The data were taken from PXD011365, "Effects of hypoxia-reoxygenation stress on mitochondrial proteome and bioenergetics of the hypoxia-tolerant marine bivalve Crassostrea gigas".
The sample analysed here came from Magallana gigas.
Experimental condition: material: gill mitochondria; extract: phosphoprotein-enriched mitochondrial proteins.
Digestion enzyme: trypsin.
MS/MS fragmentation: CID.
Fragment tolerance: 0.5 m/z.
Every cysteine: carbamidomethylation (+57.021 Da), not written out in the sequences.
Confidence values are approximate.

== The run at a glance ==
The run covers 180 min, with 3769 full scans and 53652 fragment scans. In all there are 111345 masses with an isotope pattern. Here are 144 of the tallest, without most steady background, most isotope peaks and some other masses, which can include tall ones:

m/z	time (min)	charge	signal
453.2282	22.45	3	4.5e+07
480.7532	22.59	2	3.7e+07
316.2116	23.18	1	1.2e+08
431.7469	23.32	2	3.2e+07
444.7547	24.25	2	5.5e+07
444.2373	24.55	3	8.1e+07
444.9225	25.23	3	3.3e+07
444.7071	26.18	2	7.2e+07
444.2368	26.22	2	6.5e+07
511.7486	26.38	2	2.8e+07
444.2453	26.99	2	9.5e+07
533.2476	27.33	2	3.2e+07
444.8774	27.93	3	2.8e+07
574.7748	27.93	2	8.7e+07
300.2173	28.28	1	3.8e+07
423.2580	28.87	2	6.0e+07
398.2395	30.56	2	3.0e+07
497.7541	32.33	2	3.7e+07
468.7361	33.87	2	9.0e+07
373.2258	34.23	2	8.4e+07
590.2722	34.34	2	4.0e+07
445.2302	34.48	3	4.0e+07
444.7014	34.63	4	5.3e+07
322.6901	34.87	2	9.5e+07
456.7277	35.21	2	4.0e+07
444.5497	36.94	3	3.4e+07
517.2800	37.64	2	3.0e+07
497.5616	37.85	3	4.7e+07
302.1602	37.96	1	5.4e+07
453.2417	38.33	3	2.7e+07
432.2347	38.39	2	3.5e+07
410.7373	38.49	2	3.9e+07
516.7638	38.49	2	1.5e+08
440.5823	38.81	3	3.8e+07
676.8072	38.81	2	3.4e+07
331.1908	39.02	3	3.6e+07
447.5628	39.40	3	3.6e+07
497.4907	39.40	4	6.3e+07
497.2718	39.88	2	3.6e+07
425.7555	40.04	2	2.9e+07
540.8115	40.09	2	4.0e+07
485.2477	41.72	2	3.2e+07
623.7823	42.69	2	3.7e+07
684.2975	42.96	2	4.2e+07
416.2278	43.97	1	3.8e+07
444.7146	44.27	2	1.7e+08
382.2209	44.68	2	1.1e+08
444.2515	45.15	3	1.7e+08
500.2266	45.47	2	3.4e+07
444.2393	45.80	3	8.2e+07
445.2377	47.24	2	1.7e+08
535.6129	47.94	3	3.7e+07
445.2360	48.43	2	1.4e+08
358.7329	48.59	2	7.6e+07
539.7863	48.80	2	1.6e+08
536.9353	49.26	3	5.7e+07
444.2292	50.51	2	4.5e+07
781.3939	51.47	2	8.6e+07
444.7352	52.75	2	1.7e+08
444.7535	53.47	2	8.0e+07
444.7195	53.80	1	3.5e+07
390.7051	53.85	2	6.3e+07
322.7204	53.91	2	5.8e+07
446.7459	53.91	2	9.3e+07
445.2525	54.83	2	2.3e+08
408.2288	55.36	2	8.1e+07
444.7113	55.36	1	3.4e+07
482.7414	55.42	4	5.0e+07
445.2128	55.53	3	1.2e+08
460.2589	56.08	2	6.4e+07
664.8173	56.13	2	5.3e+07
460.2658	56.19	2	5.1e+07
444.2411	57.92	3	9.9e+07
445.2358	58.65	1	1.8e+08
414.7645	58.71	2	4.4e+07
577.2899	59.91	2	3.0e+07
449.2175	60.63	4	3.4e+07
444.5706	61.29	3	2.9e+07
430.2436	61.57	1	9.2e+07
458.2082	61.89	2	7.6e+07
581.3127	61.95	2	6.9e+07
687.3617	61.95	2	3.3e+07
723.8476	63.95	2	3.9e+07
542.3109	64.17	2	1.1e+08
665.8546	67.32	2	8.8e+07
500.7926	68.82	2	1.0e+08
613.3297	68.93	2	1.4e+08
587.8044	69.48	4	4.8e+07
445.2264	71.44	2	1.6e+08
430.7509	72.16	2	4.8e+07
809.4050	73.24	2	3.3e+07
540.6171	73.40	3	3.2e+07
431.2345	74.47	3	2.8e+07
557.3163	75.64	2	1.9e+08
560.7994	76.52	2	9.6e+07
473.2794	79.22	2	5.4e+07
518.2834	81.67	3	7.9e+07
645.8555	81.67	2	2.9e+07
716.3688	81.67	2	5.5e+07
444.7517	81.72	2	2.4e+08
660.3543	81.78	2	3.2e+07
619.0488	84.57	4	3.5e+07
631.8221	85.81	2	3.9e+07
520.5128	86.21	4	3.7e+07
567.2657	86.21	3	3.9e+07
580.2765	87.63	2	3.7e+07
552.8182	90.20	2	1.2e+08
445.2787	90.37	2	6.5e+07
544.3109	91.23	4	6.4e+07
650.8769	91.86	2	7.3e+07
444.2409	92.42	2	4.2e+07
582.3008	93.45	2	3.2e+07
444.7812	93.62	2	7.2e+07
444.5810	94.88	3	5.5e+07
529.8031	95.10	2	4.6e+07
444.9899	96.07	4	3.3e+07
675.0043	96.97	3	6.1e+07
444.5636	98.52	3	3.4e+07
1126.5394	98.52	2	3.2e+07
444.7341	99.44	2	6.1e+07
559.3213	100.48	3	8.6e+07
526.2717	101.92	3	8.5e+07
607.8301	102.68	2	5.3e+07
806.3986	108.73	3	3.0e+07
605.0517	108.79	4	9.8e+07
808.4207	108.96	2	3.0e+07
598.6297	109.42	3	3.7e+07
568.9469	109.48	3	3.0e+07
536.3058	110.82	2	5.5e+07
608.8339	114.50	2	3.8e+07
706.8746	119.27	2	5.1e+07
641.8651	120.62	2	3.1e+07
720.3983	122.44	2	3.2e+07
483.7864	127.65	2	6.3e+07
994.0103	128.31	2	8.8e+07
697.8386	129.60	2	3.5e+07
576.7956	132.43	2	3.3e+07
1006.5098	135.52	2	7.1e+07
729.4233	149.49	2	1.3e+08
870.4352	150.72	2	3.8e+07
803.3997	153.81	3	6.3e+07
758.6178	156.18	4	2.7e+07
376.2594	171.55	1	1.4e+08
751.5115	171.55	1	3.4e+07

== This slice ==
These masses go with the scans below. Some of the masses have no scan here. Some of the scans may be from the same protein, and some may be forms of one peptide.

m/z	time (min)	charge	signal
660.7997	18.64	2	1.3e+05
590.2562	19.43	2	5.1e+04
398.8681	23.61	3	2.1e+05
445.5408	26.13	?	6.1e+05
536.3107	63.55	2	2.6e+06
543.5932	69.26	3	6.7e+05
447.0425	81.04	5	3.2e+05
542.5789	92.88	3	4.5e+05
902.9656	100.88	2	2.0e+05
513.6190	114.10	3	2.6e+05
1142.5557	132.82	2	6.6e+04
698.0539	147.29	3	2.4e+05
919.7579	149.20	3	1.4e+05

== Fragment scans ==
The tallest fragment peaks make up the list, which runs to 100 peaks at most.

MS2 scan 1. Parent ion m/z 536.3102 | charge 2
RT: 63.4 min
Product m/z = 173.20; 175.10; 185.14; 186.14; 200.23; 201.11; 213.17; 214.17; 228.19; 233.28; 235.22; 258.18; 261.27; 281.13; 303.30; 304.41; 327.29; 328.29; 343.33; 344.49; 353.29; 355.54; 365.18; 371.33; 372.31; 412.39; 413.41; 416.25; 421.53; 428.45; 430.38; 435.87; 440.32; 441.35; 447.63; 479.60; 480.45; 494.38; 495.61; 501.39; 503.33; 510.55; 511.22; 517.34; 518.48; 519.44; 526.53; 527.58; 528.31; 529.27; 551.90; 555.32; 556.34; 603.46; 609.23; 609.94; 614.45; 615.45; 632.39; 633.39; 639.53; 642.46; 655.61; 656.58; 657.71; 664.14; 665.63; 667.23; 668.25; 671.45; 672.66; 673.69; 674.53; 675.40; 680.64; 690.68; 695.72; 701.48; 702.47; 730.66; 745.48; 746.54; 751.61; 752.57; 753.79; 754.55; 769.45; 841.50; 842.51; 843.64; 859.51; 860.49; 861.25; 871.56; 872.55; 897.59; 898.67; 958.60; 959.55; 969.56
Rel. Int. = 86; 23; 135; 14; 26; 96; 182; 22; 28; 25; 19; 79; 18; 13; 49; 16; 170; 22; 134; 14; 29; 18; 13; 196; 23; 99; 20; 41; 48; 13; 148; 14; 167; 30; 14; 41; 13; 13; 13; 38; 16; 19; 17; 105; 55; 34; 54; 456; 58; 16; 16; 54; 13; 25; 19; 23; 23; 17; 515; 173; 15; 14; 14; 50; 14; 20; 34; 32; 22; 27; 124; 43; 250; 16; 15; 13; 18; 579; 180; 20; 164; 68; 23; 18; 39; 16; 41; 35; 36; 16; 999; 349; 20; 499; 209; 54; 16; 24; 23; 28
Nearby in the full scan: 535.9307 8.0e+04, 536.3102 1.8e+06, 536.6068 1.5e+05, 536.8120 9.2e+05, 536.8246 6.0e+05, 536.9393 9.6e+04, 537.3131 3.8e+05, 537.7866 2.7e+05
Peak identities:
859.51 → y7+
632.39 → y5+
527.58 → parent-H2O++
860.49 → y7+ isotope
213.17 → b2+
633.39 → y5+ isotope
327.29 → b3+
440.32 → b4+
745.48 → y6+
430.38 → y7++
185.14 → a2+
517.34 → y4+
746.54 → y6+ isotope
555.32 → b5+
897.59 → b8+
303.30 → y2+
416.25 → y3+
769.45 → b7+
842.51 → y7-NH3+
841.50 → y7-H2O+
441.35 → b4+ isotope
958.60 → y8+
175.10 → y1+
614.45 → y5-H2O+
898.67 → b8+ isotope
843.64 → y7-NH3+ isotope
556.34 → b5+ isotope
Best match: IVNIDTLQR
Estimated confidence: confident, 99%
Other contenders: none in contention
Protein: NADH dehydrogenase [ubiquinone] 1 alpha subcomplex subunit 9, mitochondrial (A0A8W8N6W0, Magallana gigas)

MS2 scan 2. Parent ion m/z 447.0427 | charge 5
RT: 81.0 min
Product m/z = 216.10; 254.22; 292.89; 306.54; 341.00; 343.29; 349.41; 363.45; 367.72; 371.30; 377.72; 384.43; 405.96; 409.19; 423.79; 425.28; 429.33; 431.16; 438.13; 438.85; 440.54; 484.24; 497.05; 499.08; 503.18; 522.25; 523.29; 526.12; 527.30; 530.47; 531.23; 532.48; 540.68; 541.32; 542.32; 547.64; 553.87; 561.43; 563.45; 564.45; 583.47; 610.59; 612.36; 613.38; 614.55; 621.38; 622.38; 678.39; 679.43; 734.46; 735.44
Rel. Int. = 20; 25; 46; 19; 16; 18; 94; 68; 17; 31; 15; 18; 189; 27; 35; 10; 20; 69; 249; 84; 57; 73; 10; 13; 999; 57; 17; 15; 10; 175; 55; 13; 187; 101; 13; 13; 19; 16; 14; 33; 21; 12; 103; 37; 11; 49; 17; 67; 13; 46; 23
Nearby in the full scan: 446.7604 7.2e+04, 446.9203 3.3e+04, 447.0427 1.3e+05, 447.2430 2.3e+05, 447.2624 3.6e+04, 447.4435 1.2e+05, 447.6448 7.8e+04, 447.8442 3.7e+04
Peak identities:
503.18 → y14+++
540.68 → y15+++
612.36 → b6+
541.32 → b5+
484.24 → b4+
363.45 → b7++
613.38 → b6+ isotope
371.30 → b3+
542.32 → b5+ isotope
Best match: IKELGALGMVHAEN[Deamidated]GHLIAEK
Estimated confidence: likely, 65%
Other contenders: none in contention
Protein: dihydropyrimidinase (A0A8W8MU82, Magallana gigas), if the peptide is right

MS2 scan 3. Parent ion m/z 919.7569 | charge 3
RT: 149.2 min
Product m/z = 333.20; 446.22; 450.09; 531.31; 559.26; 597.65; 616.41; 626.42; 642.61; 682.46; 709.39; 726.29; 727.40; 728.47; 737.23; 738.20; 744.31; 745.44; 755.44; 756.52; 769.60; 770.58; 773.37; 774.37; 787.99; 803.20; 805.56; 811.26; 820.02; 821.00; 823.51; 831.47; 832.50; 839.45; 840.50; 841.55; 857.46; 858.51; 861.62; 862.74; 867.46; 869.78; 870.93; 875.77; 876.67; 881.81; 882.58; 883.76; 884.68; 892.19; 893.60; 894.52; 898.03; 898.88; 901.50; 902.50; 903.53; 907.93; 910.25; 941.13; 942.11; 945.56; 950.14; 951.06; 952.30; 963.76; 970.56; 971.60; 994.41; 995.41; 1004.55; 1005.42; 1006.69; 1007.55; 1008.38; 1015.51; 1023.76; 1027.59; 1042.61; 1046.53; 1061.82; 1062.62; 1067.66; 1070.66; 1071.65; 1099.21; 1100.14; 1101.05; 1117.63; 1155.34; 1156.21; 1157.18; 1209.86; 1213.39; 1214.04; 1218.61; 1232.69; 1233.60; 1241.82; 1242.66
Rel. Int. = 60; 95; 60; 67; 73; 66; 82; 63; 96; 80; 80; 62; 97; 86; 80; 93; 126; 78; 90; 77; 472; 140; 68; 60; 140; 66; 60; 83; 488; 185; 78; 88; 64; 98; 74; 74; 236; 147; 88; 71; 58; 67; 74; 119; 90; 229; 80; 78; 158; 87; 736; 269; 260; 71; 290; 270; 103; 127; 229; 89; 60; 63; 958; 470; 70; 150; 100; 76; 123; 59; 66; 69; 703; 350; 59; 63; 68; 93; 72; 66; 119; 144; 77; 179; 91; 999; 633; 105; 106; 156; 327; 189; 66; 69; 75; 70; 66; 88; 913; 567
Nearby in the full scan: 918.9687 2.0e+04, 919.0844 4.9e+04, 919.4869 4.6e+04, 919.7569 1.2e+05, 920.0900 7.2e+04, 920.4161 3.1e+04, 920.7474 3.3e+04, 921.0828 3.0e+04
Peak identities:
1099.21 → y18++
950.14 → y15++
1241.82 → y21++
893.60 → y14++
1006.69 → y16++
820.02 → y13++
769.60 → y12++
857.46 → b8+
881.81 → b16++ or y22+++
1070.66 → y17++
858.51 → b8+ isotope
744.31 → b7+
994.41 → y7+
1117.63 → b10+
970.56 → b9+
839.45 → b8-H2O+
446.22 → b4+
831.47 → y6+
616.41 → b6+
745.44 → b7+ isotope
971.60 → b9+ isotope
559.26 → b5+
1218.61 → b11+
726.29 → b7-H2O+
450.09 → y3+
995.41 → y7+ isotope
Best match: LCGDLGQILFTPMDSIYHEDQM[Oxidation]R isolated at M+2
Estimated confidence: confident, 98%
Other contenders: none in contention
Protein: NADH dehydrogenase [ubiquinone] 1 alpha subcomplex subunit 9, mitochondrial (A0A8W8N6W0, Magallana gigas)

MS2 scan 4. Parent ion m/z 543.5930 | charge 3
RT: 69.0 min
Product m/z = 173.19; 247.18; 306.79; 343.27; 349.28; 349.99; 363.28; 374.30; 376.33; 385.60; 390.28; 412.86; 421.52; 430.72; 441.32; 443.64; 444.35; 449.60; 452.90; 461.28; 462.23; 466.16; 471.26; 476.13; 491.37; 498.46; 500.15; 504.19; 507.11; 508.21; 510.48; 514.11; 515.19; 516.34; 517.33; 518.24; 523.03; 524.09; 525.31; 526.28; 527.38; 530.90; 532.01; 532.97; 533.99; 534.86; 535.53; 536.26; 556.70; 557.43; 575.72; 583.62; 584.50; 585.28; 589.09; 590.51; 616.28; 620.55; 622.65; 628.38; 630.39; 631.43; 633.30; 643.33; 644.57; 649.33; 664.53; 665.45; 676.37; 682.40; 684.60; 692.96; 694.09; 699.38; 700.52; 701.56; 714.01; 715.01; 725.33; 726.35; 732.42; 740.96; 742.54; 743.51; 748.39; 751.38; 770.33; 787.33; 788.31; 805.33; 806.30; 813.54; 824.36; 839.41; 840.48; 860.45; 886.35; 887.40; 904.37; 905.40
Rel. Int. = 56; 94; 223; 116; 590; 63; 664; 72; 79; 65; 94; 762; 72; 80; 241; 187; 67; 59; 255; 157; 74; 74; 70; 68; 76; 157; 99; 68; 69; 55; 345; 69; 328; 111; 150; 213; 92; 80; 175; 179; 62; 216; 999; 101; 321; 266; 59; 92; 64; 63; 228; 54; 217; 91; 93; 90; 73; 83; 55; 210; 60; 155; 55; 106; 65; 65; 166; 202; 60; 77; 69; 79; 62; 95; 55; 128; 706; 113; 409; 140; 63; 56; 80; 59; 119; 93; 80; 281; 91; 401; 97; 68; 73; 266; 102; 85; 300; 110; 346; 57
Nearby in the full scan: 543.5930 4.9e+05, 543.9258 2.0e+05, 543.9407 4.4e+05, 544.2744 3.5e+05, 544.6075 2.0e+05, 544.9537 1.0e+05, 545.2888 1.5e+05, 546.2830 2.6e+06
Peak identities:
412.86 → b7++
363.28 → b6++
725.33 → b6+
805.33 → y8+
904.37 → y9+
515.19 → b4+
452.90 → y9++
441.32 → b8++
306.79 → b5++
628.38 → b12++
461.28 → y4+
726.35 → b6+ isotope
748.39 → y7+
516.34 → b4+ isotope
806.30 → y8+ isotope
824.36 → b7+
374.30 → y3+
905.40 → y9+ isotope
633.30 → y6+
Best match: RDENPIVGDTASFAH
Estimated confidence: confident, 99%
Other contenders: none in contention
Protein: dihydropyrimidinase (A0A8W8MU82, Magallana gigas)

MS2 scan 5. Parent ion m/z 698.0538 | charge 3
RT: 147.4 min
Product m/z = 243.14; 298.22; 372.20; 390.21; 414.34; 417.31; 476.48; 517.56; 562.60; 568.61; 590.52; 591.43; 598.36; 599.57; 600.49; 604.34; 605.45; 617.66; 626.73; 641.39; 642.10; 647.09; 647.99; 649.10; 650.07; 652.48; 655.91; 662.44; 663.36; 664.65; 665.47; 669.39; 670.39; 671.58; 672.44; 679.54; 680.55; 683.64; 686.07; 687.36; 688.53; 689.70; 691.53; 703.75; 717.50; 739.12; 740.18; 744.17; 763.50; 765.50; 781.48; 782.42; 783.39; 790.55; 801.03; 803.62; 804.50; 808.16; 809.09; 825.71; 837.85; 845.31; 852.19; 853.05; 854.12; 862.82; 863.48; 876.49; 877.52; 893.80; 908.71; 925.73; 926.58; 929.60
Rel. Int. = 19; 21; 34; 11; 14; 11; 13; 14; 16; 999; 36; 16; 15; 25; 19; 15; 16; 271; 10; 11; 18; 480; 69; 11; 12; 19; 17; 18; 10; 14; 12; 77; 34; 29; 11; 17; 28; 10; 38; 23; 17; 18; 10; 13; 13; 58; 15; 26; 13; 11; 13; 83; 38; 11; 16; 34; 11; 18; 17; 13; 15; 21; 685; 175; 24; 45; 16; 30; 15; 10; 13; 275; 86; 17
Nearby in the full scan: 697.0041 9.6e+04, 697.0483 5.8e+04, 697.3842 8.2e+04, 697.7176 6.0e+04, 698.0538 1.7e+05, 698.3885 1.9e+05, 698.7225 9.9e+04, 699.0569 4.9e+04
Peak identities:
568.61 → y15+++
852.19 → y15++
647.09 → y11++
925.73 → y16++
617.66 → y16+++
782.42 → b7-H2O+
669.39 → b6-H2O+
739.12 → y13++
783.39 → b7-H2O+ isotope
590.52 → y10++
372.20 → b3-H2O+
670.39 → b6-H2O+ isotope
803.62 → y14++
876.49 → y8+
687.36 → b6+
877.52 → y8+ isotope
Best match: EIFPEAIIFRPADIYGIK
Estimated confidence: probable, 90%
Other contenders: none in contention
Protein: NADH dehydrogenase [ubiquinone] 1 alpha subcomplex subunit 9, mitochondrial (A0A8W8N6W0, Magallana gigas)

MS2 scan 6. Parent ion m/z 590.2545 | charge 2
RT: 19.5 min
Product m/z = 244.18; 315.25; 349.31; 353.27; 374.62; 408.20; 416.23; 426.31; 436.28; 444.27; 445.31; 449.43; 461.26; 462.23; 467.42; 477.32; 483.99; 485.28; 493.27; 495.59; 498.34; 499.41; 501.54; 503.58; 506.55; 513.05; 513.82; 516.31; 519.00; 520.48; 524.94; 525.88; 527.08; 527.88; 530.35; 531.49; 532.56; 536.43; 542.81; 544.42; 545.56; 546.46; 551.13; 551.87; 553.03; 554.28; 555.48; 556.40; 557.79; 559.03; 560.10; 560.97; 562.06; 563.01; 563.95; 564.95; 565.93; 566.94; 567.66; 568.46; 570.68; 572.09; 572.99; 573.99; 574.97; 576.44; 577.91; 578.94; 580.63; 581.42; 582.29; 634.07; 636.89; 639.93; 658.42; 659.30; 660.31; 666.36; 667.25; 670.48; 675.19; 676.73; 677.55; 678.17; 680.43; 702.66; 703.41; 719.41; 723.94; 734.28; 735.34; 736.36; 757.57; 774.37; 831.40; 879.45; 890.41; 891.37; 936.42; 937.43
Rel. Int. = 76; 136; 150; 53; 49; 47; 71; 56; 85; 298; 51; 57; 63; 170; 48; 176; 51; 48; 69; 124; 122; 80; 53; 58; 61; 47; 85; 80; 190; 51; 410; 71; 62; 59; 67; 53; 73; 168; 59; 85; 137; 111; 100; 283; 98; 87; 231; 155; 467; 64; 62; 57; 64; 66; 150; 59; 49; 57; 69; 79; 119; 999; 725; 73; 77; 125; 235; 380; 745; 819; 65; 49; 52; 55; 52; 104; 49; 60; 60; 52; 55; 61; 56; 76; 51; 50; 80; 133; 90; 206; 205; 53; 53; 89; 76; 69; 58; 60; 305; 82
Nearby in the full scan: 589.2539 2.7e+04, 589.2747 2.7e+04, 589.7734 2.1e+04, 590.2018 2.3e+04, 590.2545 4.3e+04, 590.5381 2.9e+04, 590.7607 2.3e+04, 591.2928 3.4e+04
Peak identities:
581.42 → parent-H2O++
936.42 → y8+
444.27 → b4-NH3+
477.32 → y4+
349.31 → y3+
719.41 → y6+
937.43 → y8+ isotope
703.41 → b6+
831.40 → b7+
879.45 → y7+
461.26 → b4+
445.31 → b4-NH3+ isotope
Best match: DQGCEIQSSR
Estimated confidence: probable, 95%
Other contenders: none in contention
Protein: Plexin domain-containing protein 2 (A0A8W8M9E4, Magallana gigas)

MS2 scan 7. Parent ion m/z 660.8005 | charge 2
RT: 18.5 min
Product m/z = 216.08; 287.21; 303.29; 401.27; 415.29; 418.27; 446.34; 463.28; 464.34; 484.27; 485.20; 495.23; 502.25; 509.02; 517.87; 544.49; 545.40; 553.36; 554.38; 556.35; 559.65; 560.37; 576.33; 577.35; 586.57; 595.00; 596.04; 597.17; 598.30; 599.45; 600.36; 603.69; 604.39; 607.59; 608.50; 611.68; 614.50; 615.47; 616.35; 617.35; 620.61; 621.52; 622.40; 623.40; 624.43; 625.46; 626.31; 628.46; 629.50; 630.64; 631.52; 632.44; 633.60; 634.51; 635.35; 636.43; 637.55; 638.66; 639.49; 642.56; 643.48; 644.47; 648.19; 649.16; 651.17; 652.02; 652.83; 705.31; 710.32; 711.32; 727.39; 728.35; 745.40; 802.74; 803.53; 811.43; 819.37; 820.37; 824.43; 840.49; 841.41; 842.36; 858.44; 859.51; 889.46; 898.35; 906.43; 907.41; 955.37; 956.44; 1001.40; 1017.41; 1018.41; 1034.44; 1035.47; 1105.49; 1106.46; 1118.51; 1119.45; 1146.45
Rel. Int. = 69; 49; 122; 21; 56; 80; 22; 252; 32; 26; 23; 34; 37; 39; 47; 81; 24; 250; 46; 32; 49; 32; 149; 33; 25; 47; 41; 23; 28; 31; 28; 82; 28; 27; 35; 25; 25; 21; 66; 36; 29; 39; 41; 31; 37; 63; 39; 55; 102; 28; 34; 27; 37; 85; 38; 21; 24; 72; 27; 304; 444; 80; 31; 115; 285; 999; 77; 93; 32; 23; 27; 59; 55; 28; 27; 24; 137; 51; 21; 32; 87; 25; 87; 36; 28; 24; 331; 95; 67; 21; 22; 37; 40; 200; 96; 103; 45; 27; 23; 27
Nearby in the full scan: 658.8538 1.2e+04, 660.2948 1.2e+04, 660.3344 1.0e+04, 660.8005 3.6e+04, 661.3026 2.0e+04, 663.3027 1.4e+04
Peak identities:
652.02 → parent-H2O++
906.43 → y7+
463.28 → y3+
553.36 → y9++
1034.44 → y8+
576.33 → y4+
819.37 → y6+
303.29 → y2+
1105.49 → y9+
1035.47 → y8+ isotope
907.41 → y7+ isotope
705.31 → y5+
841.41 → b8-NH3+
858.44 → b8+
603.69 → y10++
544.49 → y9-H2O++
216.08 → b2+
616.35 → b6+
728.35 → b7-NH3+
415.29 → b4+
745.40 → b7+
820.37 → y6+ isotope
287.21 → b3+
1106.46 → y9+ isotope
1018.41 → b9+
502.25 → b5+
859.51 → b8+ isotope
577.35 → y4+ isotope
464.34 → y3+ isotope
840.49 → b8-H2O+
598.30 → b6-H2O+
1146.45 → b10+
727.39 → b7-H2O+
484.27 → b5-H2O+
842.36 → b8-NH3+ isotope
1001.40 → b9-NH3+
Best match: NTAQSNELCQR
Estimated confidence: confident, 99%
Other contenders: none in contention
Protein: isoleucine--tRNA ligase (A0A8W8I1L0, Magallana gigas)

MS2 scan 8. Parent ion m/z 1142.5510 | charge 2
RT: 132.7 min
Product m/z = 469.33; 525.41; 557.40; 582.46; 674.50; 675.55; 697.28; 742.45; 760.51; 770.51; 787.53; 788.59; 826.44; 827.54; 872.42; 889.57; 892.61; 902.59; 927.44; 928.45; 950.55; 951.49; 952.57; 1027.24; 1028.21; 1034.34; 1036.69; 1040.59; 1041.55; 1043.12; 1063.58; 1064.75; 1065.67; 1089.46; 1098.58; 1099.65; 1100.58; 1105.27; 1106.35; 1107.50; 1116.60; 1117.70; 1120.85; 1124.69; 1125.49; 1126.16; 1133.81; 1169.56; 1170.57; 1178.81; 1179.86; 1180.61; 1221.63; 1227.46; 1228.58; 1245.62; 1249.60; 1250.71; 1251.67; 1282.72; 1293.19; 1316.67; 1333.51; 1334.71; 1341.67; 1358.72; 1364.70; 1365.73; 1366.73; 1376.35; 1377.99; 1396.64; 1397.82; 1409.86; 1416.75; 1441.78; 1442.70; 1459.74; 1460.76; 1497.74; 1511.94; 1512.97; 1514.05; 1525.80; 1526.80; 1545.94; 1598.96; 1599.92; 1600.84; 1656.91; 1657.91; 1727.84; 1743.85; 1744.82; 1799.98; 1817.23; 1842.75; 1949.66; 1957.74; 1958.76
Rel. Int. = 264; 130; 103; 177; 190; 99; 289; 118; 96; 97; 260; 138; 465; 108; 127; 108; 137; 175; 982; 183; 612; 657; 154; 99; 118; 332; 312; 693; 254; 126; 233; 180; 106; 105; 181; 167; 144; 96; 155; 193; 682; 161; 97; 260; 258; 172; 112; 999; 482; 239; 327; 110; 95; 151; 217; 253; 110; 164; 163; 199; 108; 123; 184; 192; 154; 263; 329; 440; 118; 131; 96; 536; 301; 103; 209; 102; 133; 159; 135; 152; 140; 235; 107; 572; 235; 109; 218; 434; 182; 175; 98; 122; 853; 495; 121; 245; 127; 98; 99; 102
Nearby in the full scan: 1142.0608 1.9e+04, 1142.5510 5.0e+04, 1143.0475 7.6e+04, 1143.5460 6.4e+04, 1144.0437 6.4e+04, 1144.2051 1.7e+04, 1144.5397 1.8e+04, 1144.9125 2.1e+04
Peak identities:
950.55 → y8+
1364.70 → y12+
1036.69 → y18++
787.53 → y7+
1178.81 → y10+
1063.58 → y9+
1598.96 → y14+
1334.71 → b12+
674.50 → y6+
1064.75 → y9+ isotope
1106.35 → b10+
1497.74 → b13+
1511.94 → y13+
788.59 → y7+ isotope
1842.75 → y16+
1316.67 → b12-H2O+
1727.84 → y15+
1133.81 → parent-H2O++
1249.60 → y11+
1089.46 → b10-NH3+
557.40 → b5+
1958.76 → y17+ isotope
675.55 → y6+ isotope
1957.74 → y17+
770.51 → y7-NH3+
1221.63 → b11+
Best match: IVNDDQ[Deamidated]SFDADIYIEDGIIK
Estimated confidence: likely, 65%
Other contenders: none in contention
Protein: dihydropyrimidinase (A0A8W8MU82, Magallana gigas), if the peptide is right

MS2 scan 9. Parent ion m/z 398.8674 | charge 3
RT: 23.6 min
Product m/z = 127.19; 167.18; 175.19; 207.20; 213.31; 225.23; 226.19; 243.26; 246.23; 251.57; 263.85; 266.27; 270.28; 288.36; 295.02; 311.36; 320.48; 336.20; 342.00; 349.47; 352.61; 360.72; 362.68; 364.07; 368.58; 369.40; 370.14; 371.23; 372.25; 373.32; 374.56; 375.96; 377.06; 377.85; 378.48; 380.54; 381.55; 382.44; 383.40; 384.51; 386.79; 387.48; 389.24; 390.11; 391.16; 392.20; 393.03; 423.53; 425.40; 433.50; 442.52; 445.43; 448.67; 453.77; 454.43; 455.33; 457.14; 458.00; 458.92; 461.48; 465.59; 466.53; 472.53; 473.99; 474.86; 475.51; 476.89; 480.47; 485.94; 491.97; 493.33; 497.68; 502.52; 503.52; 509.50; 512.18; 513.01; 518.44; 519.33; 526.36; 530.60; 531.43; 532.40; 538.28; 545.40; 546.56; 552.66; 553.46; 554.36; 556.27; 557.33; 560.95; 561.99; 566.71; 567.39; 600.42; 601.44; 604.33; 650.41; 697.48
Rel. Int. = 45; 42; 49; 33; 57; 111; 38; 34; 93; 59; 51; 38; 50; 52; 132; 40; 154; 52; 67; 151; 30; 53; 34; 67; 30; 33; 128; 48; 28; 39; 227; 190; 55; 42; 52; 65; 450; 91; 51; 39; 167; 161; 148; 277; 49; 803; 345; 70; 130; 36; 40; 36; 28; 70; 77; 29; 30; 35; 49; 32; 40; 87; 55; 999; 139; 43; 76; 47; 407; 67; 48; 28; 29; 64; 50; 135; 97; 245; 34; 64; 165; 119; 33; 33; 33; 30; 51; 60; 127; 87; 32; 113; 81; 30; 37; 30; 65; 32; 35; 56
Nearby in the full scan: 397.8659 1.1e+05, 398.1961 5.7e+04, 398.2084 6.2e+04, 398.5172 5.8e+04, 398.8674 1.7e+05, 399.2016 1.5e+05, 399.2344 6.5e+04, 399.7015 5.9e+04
Peak identities:
485.94 → y8++
320.48 → y5++
425.40 → y3+
370.14 → y9+++
554.36 → y9++
225.23 → b2+
556.27 → b5+
526.36 → y4+
175.19 → y1+
557.33 → b5+ isotope
Best match: SHSEDLTHIR
Estimated confidence: confident, 99%
Other contenders: none in contention
Protein: Multiple PDZ domain protein (CGI_10010649, K1R7T1, Magallana gigas)

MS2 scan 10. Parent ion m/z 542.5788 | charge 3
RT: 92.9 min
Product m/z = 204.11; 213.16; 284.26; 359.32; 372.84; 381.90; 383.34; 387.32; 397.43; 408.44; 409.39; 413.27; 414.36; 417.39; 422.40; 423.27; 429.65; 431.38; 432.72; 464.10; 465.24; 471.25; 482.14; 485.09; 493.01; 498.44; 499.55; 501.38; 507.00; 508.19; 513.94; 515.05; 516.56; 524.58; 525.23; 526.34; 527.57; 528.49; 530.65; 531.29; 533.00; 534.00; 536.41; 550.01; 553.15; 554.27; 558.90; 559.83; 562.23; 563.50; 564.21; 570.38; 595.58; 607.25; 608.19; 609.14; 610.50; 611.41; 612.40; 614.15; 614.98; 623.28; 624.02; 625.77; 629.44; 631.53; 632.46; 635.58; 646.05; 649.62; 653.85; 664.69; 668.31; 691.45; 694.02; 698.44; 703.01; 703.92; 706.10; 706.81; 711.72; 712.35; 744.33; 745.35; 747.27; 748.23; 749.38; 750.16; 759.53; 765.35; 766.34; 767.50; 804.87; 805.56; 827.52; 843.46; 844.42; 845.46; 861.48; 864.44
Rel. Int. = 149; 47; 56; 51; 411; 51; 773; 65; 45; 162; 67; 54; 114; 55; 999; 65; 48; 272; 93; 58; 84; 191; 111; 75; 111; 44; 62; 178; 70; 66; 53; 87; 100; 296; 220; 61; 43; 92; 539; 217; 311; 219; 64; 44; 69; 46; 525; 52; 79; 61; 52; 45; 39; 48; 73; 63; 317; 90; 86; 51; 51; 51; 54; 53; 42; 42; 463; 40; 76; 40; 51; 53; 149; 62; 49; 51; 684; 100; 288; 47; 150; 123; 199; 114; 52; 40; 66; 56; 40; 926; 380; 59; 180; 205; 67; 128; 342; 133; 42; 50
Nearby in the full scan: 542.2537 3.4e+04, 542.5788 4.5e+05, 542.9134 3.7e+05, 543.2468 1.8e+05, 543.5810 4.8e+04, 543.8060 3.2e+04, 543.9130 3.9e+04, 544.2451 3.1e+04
Peak identities:
765.35 → y7+
383.34 → y7++
703.01 → b12-H2O++
558.90 → y10++
632.46 → y11++
766.34 → y7+ isotope
706.10 → y12++
431.38 → b7++
744.33 → b6-H2O+
501.38 → y9++
711.72 → b12++
668.31 → y6+
204.11 → y2+
745.35 → b6-H2O+ isotope
482.14 → y4+
432.72 → y8++
864.44 → y8+
861.48 → b7+
Best match: QSFFDHVPDAYDGK
Estimated confidence: confident, 99%
Other contenders: none in contention
Protein: dihydropyrimidinase (A0A8W8MU82, Magallana gigas)

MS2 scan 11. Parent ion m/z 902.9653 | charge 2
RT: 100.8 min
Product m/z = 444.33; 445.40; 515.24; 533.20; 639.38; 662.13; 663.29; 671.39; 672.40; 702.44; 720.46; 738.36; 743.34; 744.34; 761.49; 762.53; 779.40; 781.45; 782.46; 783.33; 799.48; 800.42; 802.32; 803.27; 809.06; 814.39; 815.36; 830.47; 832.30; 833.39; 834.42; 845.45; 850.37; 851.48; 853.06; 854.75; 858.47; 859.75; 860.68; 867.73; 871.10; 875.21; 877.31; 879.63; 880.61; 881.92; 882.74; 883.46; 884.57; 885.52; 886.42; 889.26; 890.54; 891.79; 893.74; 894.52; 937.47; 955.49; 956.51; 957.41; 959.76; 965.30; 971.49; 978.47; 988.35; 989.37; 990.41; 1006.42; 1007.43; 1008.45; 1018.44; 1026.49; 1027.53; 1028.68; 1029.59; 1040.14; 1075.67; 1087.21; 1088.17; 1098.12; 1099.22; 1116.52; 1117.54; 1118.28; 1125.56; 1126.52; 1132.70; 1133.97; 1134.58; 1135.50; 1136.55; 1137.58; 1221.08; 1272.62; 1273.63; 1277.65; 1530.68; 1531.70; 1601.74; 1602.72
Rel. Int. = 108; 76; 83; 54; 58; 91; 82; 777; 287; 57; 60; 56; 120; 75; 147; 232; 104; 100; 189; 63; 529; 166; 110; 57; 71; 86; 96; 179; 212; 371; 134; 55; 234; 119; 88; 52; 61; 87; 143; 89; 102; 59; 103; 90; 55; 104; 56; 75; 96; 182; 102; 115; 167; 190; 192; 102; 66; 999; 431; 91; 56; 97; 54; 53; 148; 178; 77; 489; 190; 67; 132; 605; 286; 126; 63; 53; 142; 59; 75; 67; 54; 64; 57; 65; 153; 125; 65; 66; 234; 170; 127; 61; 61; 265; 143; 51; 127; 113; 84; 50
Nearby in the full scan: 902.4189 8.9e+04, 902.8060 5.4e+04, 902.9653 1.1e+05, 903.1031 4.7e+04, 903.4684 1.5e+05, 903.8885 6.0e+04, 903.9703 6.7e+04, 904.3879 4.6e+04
Peak identities:
955.49 → y10+
671.39 → y7+
1026.49 → y11+
799.48 → y8+
1006.42 → b10+
956.51 → y10+ isotope
833.39 → b8-NH3+
672.40 → y7+ isotope
1027.53 → y11+ isotope
1272.62 → y13+
1134.58 → b11+
850.37 → b8+
832.30 → b8-H2O+
1007.43 → b10+ isotope
989.37 → b10-NH3+
1135.50 → b11+ isotope
800.42 → y8+ isotope
1125.56 → y12+
1273.63 → y13+ isotope
834.42 → b8-NH3+ isotope
1530.68 → b15+
1126.52 → y12+ isotope
851.48 → b8+ isotope
1531.70 → b15+ isotope
779.40 → b7+
1601.74 → b16+
515.24 → b5-H2O+
990.41 → b10-NH3+ isotope
937.47 → y10-H2O+
1116.52 → b11-H2O+
533.20 → b5+
978.47 → a10+
1602.72 → b16+ isotope
Best match: NTMSVFVAGVQPEGIAGK
Estimated confidence: confident, 99%
Other contenders: none in contention
Protein: Multiple PDZ domain protein (CGI_10010649, K1R7T1, Magallana gigas)

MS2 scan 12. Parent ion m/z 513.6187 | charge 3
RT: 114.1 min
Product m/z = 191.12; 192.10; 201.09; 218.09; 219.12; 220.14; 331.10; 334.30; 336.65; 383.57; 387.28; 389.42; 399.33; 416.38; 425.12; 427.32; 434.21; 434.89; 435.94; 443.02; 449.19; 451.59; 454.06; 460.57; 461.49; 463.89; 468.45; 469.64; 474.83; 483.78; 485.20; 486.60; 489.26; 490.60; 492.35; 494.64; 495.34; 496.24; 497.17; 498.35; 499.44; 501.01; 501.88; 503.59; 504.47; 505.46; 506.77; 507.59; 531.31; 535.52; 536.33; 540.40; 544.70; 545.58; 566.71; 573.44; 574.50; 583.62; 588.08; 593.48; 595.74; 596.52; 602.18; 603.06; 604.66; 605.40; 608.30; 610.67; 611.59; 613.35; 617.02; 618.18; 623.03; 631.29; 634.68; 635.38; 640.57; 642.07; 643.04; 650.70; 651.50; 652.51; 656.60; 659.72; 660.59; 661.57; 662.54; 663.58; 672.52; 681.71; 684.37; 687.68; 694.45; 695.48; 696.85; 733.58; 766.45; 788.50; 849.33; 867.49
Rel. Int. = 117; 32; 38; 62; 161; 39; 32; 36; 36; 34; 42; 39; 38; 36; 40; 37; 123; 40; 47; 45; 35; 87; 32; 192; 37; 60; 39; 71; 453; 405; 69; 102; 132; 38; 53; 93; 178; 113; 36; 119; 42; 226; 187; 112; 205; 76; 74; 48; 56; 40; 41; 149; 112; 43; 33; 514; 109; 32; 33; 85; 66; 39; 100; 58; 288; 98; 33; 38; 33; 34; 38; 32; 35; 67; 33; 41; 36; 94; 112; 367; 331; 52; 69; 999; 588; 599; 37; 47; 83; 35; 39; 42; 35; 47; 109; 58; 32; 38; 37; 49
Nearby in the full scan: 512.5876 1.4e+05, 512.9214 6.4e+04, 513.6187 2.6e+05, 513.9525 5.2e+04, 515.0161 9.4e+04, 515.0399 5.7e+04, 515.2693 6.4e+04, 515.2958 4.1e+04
Peak identities:
573.44 → y5+
474.83 → b9-H2O++ or y13-H2O+++
483.78 → b9++
504.47 → b5-H2O+
460.57 → y4+
540.40 → b10++
434.21 → b8++
643.04 → y12-H2O++
696.85 → b13++
574.50 → y5+ isotope
593.48 → y11-H2O++
672.52 → y6+
505.46 → b5-H2O+ isotope
867.49 → b8+
461.49 → y4+ isotope
766.45 → b7+
Best match: VHVDAEDTVISLLK
Estimated confidence: confident, 99%
Other contenders: none in contention
Protein: isoleucine--tRNA ligase (A0A8W8I1L0, Magallana gigas)

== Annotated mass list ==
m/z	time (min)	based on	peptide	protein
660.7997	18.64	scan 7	NTAQSNELCQR	isoleucine--tRNA ligase (A0A8W8I1L0)
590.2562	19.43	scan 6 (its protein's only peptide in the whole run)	DQGCEIQSSR	Plexin domain-containing protein 2 (A0A8W8M9E4) (rests on one peptide)
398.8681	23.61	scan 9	SHSEDLTHIR	Multiple PDZ domain protein (K1R7T1)
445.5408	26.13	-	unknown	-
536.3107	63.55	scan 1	IVNIDTLQR	NADH dehydrogenase [ubiquinone] 1 alpha subcomplex subunit 9, mitochondrial (A0A8W8N6W0)
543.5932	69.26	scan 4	RDENPIVGDTASFAH	dihydropyrimidinase (A0A8W8MU82)
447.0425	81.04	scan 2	IKELGALGMVHAEN[Deamidated]GHLIAEK (uncertain)	dihydropyrimidinase (A0A8W8MU82), if the peptide is right
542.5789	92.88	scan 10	QSFFDHVPDAYDGK	dihydropyrimidinase (A0A8W8MU82)
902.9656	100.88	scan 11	NTMSVFVAGVQPEGIAGK	Multiple PDZ domain protein (K1R7T1)
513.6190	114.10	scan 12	VHVDAEDTVISLLK	isoleucine--tRNA ligase (A0A8W8I1L0)
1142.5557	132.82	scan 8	IVNDDQ[Deamidated]SFDADIYIEDGIIK (uncertain)	dihydropyrimidinase (A0A8W8MU82), if the peptide is right
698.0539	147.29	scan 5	EIFPEAIIFRPADIYGIK	NADH dehydrogenase [ubiquinone] 1 alpha subcomplex subunit 9, mitochondrial (A0A8W8N6W0)
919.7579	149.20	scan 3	LCGDLGQILFTPMDSIYHEDQM[Oxidation]R isolated at M+2	NADH dehydrogenase [ubiquinone] 1 alpha subcomplex subunit 9, mitochondrial (A0A8W8N6W0)

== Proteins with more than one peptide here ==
- Scans 1, 3 and 5: 3 peptides of NADH dehydrogenase [ubiquinone] 1 alpha subcomplex subunit 9, mitochondrial (A0A8W8N6W0, Magallana gigas). These scans cover residues 93-115, 203-220 and 324-332 of its 394 residues.
- Scans 4 and 10: 2 peptides of dihydropyrimidinase (A0A8W8MU82, Magallana gigas). These scans cover residues 36-49 and 633-647 of its 695 residues. Scans 2 and 8 may belong here too.
- Scans 7 and 12: 2 peptides of isoleucine--tRNA ligase (A0A8W8I1L0, Magallana gigas). These scans cover residues 419-432 and 963-973 of its 986 residues.
- Scans 9 and 11: 2 peptides of Multiple PDZ domain protein (CGI_10010649, K1R7T1, Magallana gigas). These scans cover residues 1622-1639 and 2086-2095 of its 2313 residues.